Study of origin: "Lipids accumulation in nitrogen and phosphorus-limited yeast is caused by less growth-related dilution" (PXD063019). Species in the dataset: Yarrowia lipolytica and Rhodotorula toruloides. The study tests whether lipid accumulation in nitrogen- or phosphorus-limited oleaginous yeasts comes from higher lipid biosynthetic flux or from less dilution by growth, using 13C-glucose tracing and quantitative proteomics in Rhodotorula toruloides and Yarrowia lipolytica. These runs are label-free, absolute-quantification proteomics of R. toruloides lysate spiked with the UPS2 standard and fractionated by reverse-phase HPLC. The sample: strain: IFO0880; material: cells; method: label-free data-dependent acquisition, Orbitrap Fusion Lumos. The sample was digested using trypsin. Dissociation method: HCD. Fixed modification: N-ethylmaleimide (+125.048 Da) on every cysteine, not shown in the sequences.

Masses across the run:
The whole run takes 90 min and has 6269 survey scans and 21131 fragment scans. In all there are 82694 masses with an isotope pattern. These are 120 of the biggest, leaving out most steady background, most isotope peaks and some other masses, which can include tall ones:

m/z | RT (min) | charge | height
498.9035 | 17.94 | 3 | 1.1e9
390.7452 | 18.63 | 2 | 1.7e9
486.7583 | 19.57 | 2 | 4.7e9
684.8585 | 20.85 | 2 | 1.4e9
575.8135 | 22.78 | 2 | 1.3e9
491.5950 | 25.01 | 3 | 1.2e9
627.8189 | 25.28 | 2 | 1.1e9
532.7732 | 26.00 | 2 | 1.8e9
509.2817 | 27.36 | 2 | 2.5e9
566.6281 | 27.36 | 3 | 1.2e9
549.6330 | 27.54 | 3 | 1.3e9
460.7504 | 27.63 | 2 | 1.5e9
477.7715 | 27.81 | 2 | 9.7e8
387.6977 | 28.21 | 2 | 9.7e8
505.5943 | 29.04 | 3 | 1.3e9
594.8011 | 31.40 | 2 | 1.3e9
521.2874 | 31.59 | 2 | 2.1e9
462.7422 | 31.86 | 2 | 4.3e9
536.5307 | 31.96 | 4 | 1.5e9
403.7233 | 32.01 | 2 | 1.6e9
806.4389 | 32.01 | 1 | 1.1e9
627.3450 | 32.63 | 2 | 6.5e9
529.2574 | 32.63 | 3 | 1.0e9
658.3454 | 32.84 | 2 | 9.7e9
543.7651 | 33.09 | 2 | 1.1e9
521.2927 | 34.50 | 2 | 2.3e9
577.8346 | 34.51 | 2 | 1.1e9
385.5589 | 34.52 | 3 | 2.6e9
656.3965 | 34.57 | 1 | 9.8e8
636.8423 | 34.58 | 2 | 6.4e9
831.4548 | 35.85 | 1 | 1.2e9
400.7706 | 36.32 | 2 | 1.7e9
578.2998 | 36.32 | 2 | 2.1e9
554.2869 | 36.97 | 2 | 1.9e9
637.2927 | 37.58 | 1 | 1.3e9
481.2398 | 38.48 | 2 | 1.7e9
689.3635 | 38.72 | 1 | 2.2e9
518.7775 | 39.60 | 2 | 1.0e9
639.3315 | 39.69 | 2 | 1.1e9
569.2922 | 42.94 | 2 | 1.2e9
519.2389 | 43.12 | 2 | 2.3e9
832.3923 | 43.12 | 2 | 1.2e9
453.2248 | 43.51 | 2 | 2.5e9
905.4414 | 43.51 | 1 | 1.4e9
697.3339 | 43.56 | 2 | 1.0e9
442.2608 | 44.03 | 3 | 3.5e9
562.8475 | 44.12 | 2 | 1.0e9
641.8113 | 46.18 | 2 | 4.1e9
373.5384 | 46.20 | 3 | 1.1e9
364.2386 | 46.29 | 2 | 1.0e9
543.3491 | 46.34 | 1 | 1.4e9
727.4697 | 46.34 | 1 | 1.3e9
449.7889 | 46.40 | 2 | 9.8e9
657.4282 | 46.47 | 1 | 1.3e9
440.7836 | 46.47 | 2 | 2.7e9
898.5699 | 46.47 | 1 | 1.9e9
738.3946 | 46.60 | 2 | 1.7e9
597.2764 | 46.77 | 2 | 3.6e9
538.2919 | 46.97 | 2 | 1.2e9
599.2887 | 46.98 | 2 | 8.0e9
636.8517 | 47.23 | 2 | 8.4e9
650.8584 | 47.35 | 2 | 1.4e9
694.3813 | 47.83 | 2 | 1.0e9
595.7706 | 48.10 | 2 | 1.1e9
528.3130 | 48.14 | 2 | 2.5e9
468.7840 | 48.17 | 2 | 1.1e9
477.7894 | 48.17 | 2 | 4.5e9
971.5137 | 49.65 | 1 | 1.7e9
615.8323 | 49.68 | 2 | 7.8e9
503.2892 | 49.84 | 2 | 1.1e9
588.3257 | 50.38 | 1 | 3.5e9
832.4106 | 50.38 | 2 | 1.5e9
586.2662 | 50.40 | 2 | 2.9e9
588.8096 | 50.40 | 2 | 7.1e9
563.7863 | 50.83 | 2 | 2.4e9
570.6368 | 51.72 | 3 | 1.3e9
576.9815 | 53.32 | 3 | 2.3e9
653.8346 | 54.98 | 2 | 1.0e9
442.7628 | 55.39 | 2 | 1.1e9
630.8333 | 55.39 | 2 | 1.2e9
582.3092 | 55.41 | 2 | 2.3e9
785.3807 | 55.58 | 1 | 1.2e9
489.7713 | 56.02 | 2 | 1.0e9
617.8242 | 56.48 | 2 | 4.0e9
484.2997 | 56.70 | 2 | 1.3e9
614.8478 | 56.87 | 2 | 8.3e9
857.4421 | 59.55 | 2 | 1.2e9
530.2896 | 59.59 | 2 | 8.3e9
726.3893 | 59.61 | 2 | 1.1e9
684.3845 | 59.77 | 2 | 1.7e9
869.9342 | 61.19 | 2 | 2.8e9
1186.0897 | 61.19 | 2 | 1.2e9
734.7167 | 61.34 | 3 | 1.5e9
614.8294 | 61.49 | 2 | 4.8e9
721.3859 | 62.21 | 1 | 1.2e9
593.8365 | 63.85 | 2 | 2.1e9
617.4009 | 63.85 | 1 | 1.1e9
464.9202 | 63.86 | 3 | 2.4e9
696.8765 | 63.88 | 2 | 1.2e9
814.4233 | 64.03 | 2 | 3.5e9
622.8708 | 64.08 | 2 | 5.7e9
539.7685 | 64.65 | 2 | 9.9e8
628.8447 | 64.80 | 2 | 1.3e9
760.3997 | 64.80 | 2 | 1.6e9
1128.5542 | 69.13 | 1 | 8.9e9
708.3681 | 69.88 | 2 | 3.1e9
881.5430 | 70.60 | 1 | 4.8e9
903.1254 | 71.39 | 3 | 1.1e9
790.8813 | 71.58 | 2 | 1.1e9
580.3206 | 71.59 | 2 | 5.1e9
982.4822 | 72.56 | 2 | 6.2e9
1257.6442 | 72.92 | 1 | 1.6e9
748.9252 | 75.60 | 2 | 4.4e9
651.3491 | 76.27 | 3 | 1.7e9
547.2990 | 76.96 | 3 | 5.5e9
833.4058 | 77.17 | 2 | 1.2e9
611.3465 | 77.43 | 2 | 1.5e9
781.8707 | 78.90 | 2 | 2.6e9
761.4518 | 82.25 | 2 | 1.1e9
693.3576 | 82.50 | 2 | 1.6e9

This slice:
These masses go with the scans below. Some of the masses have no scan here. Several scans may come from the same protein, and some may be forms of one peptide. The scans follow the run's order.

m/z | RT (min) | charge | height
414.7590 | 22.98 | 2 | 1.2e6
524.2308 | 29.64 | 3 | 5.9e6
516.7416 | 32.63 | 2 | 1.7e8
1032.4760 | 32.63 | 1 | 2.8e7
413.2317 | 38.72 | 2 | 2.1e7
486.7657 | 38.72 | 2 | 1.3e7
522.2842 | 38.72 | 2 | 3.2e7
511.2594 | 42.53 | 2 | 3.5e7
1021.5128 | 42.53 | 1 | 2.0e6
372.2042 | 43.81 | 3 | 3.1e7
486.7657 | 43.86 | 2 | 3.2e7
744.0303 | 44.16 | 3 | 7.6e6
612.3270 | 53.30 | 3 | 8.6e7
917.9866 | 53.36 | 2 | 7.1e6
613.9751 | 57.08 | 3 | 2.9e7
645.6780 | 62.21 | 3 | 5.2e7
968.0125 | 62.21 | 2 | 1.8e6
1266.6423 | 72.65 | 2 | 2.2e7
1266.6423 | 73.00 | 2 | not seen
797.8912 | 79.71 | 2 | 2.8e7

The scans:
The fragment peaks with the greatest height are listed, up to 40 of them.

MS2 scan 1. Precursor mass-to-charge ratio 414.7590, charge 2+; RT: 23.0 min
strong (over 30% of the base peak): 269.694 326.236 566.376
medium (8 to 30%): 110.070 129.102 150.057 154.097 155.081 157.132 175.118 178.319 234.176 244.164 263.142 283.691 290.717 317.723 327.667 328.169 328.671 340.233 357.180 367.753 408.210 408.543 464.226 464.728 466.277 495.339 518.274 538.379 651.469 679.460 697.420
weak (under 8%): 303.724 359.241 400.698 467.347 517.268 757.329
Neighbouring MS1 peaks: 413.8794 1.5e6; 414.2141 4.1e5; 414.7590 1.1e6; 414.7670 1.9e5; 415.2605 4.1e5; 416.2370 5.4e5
Annotated peaks: y1 (150.057), y2 (263.142), b4 (495.339), b5 (566.376), b5++ (283.691), b6 (679.460), b6++ (340.233), a4 (467.347), a5 (538.379), a6 (651.469)
Leading candidate: RKPLALM
Chance of being right: 65%
From: 40S ribosomal protein s15 (Rt10032_c03g1631, A0A511KDW7), if the peptide is right

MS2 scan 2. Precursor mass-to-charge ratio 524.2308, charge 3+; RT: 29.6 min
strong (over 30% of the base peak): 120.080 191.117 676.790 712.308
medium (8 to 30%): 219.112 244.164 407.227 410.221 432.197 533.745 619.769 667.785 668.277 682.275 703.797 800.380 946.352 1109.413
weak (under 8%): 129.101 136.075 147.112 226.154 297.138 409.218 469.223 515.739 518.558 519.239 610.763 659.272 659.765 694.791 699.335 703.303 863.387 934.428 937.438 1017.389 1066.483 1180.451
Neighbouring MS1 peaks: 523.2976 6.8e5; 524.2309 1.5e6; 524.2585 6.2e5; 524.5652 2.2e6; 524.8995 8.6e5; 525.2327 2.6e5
Annotated peaks: y1 (147.112), y2 (244.164), y3 (407.227), y5 (699.335), y6 (800.380), y7 (937.438), y7++ (469.223), y8 (1066.483), y8++ (533.745), y10++ (619.769), y11++ (676.790), y12++ (712.308), b2 (219.112), y1-H2O (129.101), y2-H2O (226.154), y4-NH3 (519.239), y10-H2O++ (610.763), y11-H2O++ (667.785), y11-NH3++ (668.277), y12-H2O++ (703.303), a2 (191.117), precursor-NH3+++ (518.558), Imm-F (120.080), Imm-Y (136.075)
Leading candidate: FANGDEHTYEYPK
Chance of being right: 99%
From: tRNA pseudouridine(55) synthase (RHTO0S_02e04676g, A0A061APH0)

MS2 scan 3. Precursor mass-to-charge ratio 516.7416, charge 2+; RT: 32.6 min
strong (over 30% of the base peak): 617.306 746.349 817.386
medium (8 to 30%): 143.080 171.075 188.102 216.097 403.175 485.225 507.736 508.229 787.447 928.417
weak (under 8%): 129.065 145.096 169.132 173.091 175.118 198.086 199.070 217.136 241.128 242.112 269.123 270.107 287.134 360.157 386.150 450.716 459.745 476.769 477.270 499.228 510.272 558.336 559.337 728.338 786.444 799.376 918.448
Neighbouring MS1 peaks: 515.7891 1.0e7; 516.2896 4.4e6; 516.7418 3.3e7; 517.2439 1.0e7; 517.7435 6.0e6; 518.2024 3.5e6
Annotated peaks: y1 (175.118), y2 (403.175), y4 (617.306), y5 (746.349), y6 (817.386), b2 (216.097), b3 (287.134), y2-NH3 (386.150), y3-NH3 (499.228), y5-H2O (728.338), y6-H2O (799.376), y7-H2O++ (450.716), b2-H2O (198.086), b2-NH3 (199.070), b3-H2O (269.123), b3-NH3 (270.107), a2 (188.102), precursor-H2O++ (507.736), precursor-NH3++ (508.229), internal TA-CO (145.096), internal TA (173.091)
Leading candidate: NTAETICR
Chance of being right: 99%
From: Calcium-transporting ATPase (AAT19DRAFT_15156, A0A2T0A6F2)

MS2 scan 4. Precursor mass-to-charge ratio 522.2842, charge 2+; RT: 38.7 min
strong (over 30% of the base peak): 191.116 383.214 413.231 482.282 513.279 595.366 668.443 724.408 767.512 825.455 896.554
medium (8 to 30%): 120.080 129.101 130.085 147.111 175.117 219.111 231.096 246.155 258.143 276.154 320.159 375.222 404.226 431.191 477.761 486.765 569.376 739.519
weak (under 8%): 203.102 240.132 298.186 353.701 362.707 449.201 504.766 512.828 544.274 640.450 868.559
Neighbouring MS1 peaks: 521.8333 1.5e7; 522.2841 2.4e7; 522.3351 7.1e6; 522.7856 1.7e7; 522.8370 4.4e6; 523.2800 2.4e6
Annotated peaks: y1 (175.117), y2 (246.155), y3 (383.214), y4 (482.282), y5 (595.366), y5++ (298.186), y6 (724.408), y6++ (362.707), y7 (825.455), y7++ (413.231), y8++ (486.765), b2 (219.111), b3 (320.159), b4 (449.201), y6-H2O++ (353.701), y7-H2O++ (404.226), y8-H2O++ (477.761), b4-H2O (431.191), b5-H2O (544.274), a2 (191.116), precursor-H2O++ (513.279), internal TE-CO (203.102), internal TE (231.096), Imm-F (120.080)
Leading candidate: AFTELVHAR
Chance of being right: 99%
From: 40S ribosomal protein s15 (Rt10032_c03g1631, A0A511KDW7)

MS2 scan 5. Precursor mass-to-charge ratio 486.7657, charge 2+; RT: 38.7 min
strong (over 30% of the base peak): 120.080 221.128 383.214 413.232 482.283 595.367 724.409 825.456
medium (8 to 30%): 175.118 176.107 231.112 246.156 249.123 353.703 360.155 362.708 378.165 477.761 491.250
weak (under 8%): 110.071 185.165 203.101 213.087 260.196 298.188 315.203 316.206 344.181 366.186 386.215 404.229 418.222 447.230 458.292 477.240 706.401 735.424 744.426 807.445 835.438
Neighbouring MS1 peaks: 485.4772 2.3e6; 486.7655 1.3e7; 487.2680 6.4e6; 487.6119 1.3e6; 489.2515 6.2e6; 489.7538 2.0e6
Against scan 4, the neutral mass is about 71.04 Da lighter. The two peak together, so the shorter may have broken off the longer in the ion source. Recurring here: scan 4's y3, y4, y5, y5++, y6, y6++, y7 and y7++. Moved by the same mass: scan 4's b3 to 249.123 (b2 here), b4 to 378.165 (b3 here).
Annotated peaks: y1 (175.118), y2 (246.156), y3 (383.214), y4 (482.283), y5 (595.367), y5++ (298.188), y6 (724.409), y6++ (362.708), y7 (825.456), y7++ (413.232), b2 (249.123), b3 (378.165), b4 (491.250), y3-NH3 (366.186), y6-H2O (706.401), y6-H2O++ (353.703), y7-H2O (807.445), y7-H2O++ (404.229), b2-H2O (231.112), b3-H2O (360.155), a2 (221.128), precursor-H2O++ (477.761), internal TEL (344.181), Imm-H (110.071), Imm-F (120.080)
Leading candidate: FTELVHAR
Chance of being right: 99%
From: 40S ribosomal protein s15 (Rt10032_c03g1631, A0A511KDW7)

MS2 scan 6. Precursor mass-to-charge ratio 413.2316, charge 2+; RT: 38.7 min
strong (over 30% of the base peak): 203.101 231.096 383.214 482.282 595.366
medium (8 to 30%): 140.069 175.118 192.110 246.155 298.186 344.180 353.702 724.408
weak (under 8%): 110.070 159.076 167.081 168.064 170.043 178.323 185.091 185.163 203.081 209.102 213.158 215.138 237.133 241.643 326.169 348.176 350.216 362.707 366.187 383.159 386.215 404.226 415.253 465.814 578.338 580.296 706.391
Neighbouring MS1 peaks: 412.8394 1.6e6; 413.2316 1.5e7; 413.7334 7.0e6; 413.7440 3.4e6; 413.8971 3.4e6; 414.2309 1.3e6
Against scan 5, this peptide measures about 147.07 Da lighter. The two peak together, so the shorter may have broken off the longer in the ion source. Shared peaks include that scan's y1, y2, y3, y4, y5, y5++, y6 and y6++. Shifted by that mass: scan 5's b3 to 231.096 (b2 here), b4 to 344.180 (b3 here).
Annotated peaks: y1 (175.118), y2 (246.155), y3 (383.214), y4 (482.282), y4++ (241.643), y5 (595.366), y5++ (298.186), y6 (724.408), y6++ (362.707), b2 (231.096), b3 (344.180), y3-NH3 (366.187), y5-NH3 (578.338), y6-H2O (706.391), y6-H2O++ (353.702), b3-H2O (326.169), a2 (203.101), precursor-H2O++ (404.226), internal LV-CO (185.163), internal HA (209.102), internal LV (213.158), internal VH (237.133), internal LVH (350.216), Imm-H (110.070)
Leading candidate: TELVHAR
Chance of being right: 99%
From: 40S ribosomal protein s15 (Rt10032_c03g1631, A0A511KDW7)

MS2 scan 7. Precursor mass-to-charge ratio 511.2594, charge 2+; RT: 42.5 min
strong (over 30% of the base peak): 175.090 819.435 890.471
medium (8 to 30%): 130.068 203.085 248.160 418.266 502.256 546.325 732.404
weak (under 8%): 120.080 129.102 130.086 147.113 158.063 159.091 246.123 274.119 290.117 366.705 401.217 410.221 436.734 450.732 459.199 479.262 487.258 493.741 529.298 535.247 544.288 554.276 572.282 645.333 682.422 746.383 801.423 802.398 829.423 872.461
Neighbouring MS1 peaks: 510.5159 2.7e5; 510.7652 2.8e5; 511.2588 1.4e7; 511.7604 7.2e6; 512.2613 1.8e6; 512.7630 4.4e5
Annotated peaks: y1 (147.113), y2 (248.160), y4 (418.266), y5 (546.325), y6 (732.404), y6++ (366.705), y7 (819.435), y7++ (410.221), y8 (890.471), b2 (203.085), b3 (290.117), y1-H2O (129.102), y1-NH3 (130.086), y5-NH3 (529.298), y7-H2O (801.423), y7-H2O++ (401.217), y8-H2O (872.461), y8-H2O++ (436.734), a2 (175.090), precursor-H2O++ (502.256), internal SW-CO (246.123), internal SW (274.119), internal SWQG (459.199), Imm-W (159.091)
Leading candidate: MASWQGITK
Chance of being right: 99%
From: tRNA pseudouridine(55) synthase (RHTO0S_02e04676g, A0A061APH0)

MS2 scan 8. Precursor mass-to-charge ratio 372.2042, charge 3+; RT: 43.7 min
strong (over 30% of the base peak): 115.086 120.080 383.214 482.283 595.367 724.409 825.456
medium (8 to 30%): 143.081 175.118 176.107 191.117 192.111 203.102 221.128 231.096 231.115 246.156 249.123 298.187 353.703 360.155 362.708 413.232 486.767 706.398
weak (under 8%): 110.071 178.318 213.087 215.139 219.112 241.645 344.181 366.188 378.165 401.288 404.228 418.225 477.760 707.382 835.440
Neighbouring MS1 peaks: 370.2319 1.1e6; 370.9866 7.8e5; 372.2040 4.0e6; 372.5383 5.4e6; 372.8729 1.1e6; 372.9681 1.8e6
Relative to scan 4, this peptide measures about 71.04 Da heavier. Shared peaks include scan 4's y4, y5, y5++, y6, y6++, y7, y7++ and y8++.
Annotated peaks: y1 (175.118), y2 (246.156), y3 (383.214), y3++ (192.111), y4 (482.283), y4++ (241.645), y5 (595.367), y5++ (298.187), y6 (724.409), y6++ (362.708), y7 (825.456), y7++ (413.232), y8++ (486.767), b2 (143.081), y3-NH3 (366.188), y6-H2O (706.398), y6-NH3 (707.382), y6-H2O++ (353.703), y7-H2O++ (404.228), y8-H2O++ (477.760), a2 (115.086), internal AF-CO (191.117), internal TE-CO (203.102), internal TE-H2O (213.087), internal AF (219.112), internal FT-CO (221.128), internal TE (231.096), internal FT (249.123), internal TEL (344.181), internal FTE-H2O (360.155), internal FTE (378.165), Imm-H (110.071), Imm-F (120.080)
Leading candidate: AAFTELVHAR
Chance of being right: 99%
From: 40S ribosomal protein s15 (Rt10032_c03g1631, A0A511KDW7)

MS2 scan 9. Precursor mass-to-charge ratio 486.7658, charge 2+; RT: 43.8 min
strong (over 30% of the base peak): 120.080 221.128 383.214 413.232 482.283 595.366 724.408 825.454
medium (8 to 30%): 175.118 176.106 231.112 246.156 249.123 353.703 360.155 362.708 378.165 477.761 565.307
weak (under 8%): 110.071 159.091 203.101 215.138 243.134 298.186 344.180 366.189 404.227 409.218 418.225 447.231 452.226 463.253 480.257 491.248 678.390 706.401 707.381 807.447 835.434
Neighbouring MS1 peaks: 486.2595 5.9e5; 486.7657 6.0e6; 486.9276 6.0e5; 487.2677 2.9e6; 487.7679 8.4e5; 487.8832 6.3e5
The same precursor as scan 5, but 5 min later. Recurring here: that scan's y3, y4, y5, y5++, y6, y6++, y7 and y7++.
Annotated peaks: y1 (175.118), y2 (246.156), y3 (383.214), y4 (482.283), y5 (595.366), y5++ (298.186), y6 (724.408), y6++ (362.708), y7 (825.454), y7++ (413.232), b2 (249.123), b3 (378.165), b4 (491.248), y3-NH3 (366.189), y6-H2O (706.401), y6-NH3 (707.381), y6-H2O++ (353.703), y7-H2O (807.447), y7-H2O++ (404.227), b2-H2O (231.112), b3-H2O (360.155), a2 (221.128), a4 (463.253), precursor-H2O++ (477.761), internal EL-CO (215.138), internal EL (243.134), internal TEL (344.180), Imm-H (110.071), Imm-F (120.080)
Leading candidate: FTELVHAR
Chance of being right: 99%
From: 40S ribosomal protein s15 (Rt10032_c03g1631, A0A511KDW7)

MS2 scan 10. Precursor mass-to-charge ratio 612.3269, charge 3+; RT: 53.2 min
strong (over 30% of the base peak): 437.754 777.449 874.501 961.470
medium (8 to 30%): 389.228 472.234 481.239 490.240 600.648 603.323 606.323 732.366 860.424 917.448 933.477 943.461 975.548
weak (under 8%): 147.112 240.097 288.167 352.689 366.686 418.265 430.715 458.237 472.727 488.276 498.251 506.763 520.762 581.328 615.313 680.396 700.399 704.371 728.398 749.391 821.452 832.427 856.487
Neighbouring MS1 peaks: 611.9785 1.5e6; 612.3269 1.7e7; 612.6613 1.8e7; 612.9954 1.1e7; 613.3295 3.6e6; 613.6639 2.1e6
Annotated peaks: y1 (147.112), y4 (418.265), y5 (581.328), y6 (680.396), y7 (777.449), y7++ (389.228), y8 (874.501), y8++ (437.754), y9 (975.548), y9++ (488.276), b4 (490.240), b5 (603.323), b6 (732.366), b6++ (366.686), b7 (860.424), b7++ (430.715), b8 (961.470), b8++ (481.239), y8-H2O (856.487), b4-H2O (472.234), b8-H2O (943.461), b8-NH3++ (472.727), b9-H2O++ (520.762), a6 (704.371), a7 (832.427), a8 (933.477), precursor-H2O+++ (606.323), internal PPVYSA (615.313)
Leading candidate: FRGEIEQTPPVYSALK
Chance of being right: 99%
From: tRNA pseudouridine(55) synthase (RHTO0S_02e04676g, A0A061APH0)

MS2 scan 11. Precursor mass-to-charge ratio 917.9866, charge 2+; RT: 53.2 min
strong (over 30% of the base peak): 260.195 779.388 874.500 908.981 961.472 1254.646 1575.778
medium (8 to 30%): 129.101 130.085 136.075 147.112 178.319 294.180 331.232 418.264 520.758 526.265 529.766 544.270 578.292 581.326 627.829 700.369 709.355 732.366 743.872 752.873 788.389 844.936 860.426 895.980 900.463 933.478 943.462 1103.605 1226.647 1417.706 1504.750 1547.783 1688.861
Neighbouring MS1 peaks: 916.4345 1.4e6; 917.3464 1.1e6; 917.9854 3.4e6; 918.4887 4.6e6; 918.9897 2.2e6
Same neutral mass as scan 10, in a different charge state and at about the same time. The peaks in common include scan 10's b6, b7, b8, y1, y4, y5 and y8.
Annotated peaks: y1 (147.112), y2 (260.195), y3 (331.232), y4 (418.264), y5 (581.326), y8 (874.500), y10 (1103.605), b6 (732.366), b7 (860.426), b8 (961.472), b9++ (529.766), b10++ (578.292), b11 (1254.646), b11++ (627.829), b12 (1417.706), b12++ (709.355), b13 (1504.750), b13++ (752.873), b14 (1575.778), b14++ (788.389), b15 (1688.861), b15++ (844.936), y1-H2O (129.101), y1-NH3 (130.085), b8-H2O (943.462), b9-H2O++ (520.758), b13-H2O++ (743.872), b14-H2O++ (779.388), a8 (933.478), a11 (1226.647), a14 (1547.783), precursor-H2O++ (908.981), internal PPV (294.180), Imm-Y (136.075)
Leading candidate: FRGEIEQTPPVYSALK
Chance of being right: 99%
From: tRNA pseudouridine(55) synthase (RHTO0S_02e04676g, A0A061APH0)

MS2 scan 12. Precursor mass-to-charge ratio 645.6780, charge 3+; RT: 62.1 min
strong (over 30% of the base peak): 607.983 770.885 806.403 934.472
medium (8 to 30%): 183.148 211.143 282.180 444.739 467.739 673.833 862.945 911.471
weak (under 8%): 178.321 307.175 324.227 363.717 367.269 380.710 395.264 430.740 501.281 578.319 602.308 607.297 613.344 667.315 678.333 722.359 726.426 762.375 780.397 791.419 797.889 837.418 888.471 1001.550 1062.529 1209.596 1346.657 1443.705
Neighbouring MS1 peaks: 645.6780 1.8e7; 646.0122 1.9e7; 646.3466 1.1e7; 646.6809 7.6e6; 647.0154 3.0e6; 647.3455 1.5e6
Annotated peaks: y5 (667.315), y6 (780.397), y7 (837.418), y8 (934.472), y8++ (467.739), y9 (1062.529), y10 (1209.596), y11 (1346.657), y11++ (673.833), y12 (1443.705), y12++ (722.359), y13++ (770.885), y14++ (806.403), y15++ (862.945), y16++ (911.471), y16+++ (607.983), b2 (211.143), b3 (324.227), b4 (395.264), b7 (726.426), b7++ (363.717), b9 (1001.550), b9++ (501.281), b11++ (578.319), y14-NH3++ (797.889), a2 (183.148), a4 (367.269), internal PLA (282.180), internal PPHFQ (607.297), internal PLAPPH (613.344)
Leading candidate: LPLAPPHFQPGLNSYQR
Chance of being right: 99%
From: BY PROTMAP: gi|472585839|gb|EMS23381.1| R3H domain containing protein [Rhodosporidium toruloides NP11] gi|647395767|emb|CDR37452.1| RHTO0S02e15038g1_1 [Rhodosporidium toruloides] (FGENESH: predicted gene_5.44, A0A0K3CCJ3)

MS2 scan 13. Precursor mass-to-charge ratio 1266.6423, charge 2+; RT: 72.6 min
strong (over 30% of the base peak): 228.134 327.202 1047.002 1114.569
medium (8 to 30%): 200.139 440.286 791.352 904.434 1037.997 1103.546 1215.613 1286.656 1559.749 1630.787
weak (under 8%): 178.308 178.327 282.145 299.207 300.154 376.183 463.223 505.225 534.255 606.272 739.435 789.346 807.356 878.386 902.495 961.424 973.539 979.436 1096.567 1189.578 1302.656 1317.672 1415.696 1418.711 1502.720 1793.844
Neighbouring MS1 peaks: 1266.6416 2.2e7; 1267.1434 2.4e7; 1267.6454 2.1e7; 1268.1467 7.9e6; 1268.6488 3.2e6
Annotated peaks: y3 (376.183), y4 (505.225), y5 (606.272), y7 (791.352), y8 (904.434), y10 (1114.569), y11 (1215.613), y12 (1286.656), y13 (1415.696), y14 (1502.720), y15 (1559.749), y16 (1630.787), y17 (1793.844), y20++ (1047.002), y21++ (1103.546), b2 (228.134), b3 (327.202), b4 (440.286), b7 (739.435), b8 (902.495), b9 (973.539), b13 (1317.672), b14 (1418.711), y10-H2O (1096.567), y20-H2O++ (1037.997), a2 (200.139), a3 (299.207), internal PTT-H2O (282.145), internal PTT (300.154), internal PTTYA (534.255)
Leading candidate: NIVIPTTYAGSEATPIIGQTENDK
Chance of being right: 99%
From: Iron-containing alcohol dehydrogenase (AAT19DRAFT_12307, A0A2T0AFU9)

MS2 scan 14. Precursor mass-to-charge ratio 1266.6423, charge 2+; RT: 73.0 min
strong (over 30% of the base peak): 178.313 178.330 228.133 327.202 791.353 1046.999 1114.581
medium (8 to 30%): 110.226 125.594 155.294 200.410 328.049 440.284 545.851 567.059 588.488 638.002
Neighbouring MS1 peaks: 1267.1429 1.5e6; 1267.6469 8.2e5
Same precursor as scan 13 and at about the same time. The peaks in common include scan 13's b2, b3, b4, y7, y10 and y20++.
Annotated peaks: y7 (791.353), y10 (1114.581), y20++ (1046.999), b2 (228.133), b3 (327.202), b4 (440.284)
Leading candidate: NIVIPTTYAGSEATPIIGQTENDK
Chance of being right: 60%
From: Iron-containing alcohol dehydrogenase (AAT19DRAFT_12307, A0A2T0AFU9), if the peptide is right

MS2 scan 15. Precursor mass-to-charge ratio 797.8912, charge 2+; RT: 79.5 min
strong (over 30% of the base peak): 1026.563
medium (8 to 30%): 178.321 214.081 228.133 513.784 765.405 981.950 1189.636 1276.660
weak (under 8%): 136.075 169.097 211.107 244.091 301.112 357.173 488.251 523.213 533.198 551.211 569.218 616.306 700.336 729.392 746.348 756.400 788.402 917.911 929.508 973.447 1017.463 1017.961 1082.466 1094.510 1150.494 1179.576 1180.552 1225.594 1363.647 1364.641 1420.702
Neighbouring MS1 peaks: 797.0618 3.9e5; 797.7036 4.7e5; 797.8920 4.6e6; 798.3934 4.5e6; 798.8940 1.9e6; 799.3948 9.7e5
Annotated peaks: y3 (488.251), y4 (616.306), y5 (729.392), y7 (929.508), y8 (1026.563), y8++ (513.784), y9 (1189.636), y10 (1276.660), y12 (1420.702), b6 (569.218), b3-H2O (214.081), b4-H2O (301.112), b6-H2O (551.211), Imm-Y (136.075)
Leading candidate: SSGSSYPSLLQCLK
Chance of being right: 99%
From: Trypsin (P00761, Sus scrofa), a common contaminant

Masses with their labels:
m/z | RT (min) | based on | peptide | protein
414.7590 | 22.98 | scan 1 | RKPLALM (uncertain) | 40S ribosomal protein s15 (A0A511KDW7), if the peptide is right
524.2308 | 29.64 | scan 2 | FANGDEHTYEYPK | tRNA pseudouridine(55) synthase (A0A061APH0)
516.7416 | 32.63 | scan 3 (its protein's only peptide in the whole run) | NTAETICR | Calcium-transporting ATPase (A0A2T0A6F2) (rests on one peptide)
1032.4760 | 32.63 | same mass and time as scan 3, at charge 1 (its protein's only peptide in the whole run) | NTAETICR | Calcium-transporting ATPase (A0A2T0A6F2) (rests on one peptide)
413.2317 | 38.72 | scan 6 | TELVHAR | 40S ribosomal protein s15 (A0A511KDW7)
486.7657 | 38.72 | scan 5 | FTELVHAR | 40S ribosomal protein s15 (A0A511KDW7)
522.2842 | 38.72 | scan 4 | AFTELVHAR | 40S ribosomal protein s15 (A0A511KDW7)
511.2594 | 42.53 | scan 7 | MASWQGITK | tRNA pseudouridine(55) synthase (A0A061APH0)
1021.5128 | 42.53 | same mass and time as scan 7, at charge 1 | MASWQGITK | tRNA pseudouridine(55) synthase (A0A061APH0)
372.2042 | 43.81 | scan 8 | AAFTELVHAR | 40S ribosomal protein s15 (A0A511KDW7)
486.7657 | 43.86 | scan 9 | FTELVHAR | 40S ribosomal protein s15 (A0A511KDW7)
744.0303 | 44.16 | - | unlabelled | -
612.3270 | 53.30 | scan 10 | FRGEIEQTPPVYSALK | tRNA pseudouridine(55) synthase (A0A061APH0)
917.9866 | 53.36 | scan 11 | FRGEIEQTPPVYSALK | tRNA pseudouridine(55) synthase (A0A061APH0)
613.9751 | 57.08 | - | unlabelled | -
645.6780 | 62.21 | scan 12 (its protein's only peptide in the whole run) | LPLAPPHFQPGLNSYQR | BY PROTMAP: gi|472585839|gb|EMS23381.1| R3H domain containing protein [Rhodosporidium toruloides NP11] gi|647395767|emb|CDR37452.1| RHTO0S02e15038g1_1 [Rhodosporidium toruloides] (A0A0K3CCJ3) (rests on one peptide)
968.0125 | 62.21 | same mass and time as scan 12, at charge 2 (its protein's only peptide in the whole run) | LPLAPPHFQPGLNSYQR | BY PROTMAP: gi|472585839|gb|EMS23381.1| R3H domain containing protein [Rhodosporidium toruloides NP11] gi|647395767|emb|CDR37452.1| RHTO0S02e15038g1_1 [Rhodosporidium toruloides] (A0A0K3CCJ3) (rests on one peptide)
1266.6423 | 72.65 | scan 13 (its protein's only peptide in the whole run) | NIVIPTTYAGSEATPIIGQTENDK | Iron-containing alcohol dehydrogenase (A0A2T0AFU9) (rests on one peptide)
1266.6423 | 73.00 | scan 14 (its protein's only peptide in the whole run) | NIVIPTTYAGSEATPIIGQTENDK (uncertain) | Iron-containing alcohol dehydrogenase (A0A2T0AFU9), if the peptide is right (rests on one peptide)
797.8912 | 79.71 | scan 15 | SSGSSYPSLLQCLK | Trypsin (P00761) of Sus scrofa, a contaminant

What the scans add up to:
- Scans 2, 7, 10 and 11: 3 peptides of tRNA pseudouridine(55) synthase (RHTO0S_02e04676g, A0A061APH0). These scans cover residues 129-137, 147-162 and 197-209 of its 403 residues.
- Scans 4, 5, 6, 8 and 9: 4 peptides of 40S ribosomal protein s15 (Rt10032_c03g1631, A0A511KDW7). These scans cover residues 35-44 of its 149 residues. Scan 1 may belong here too.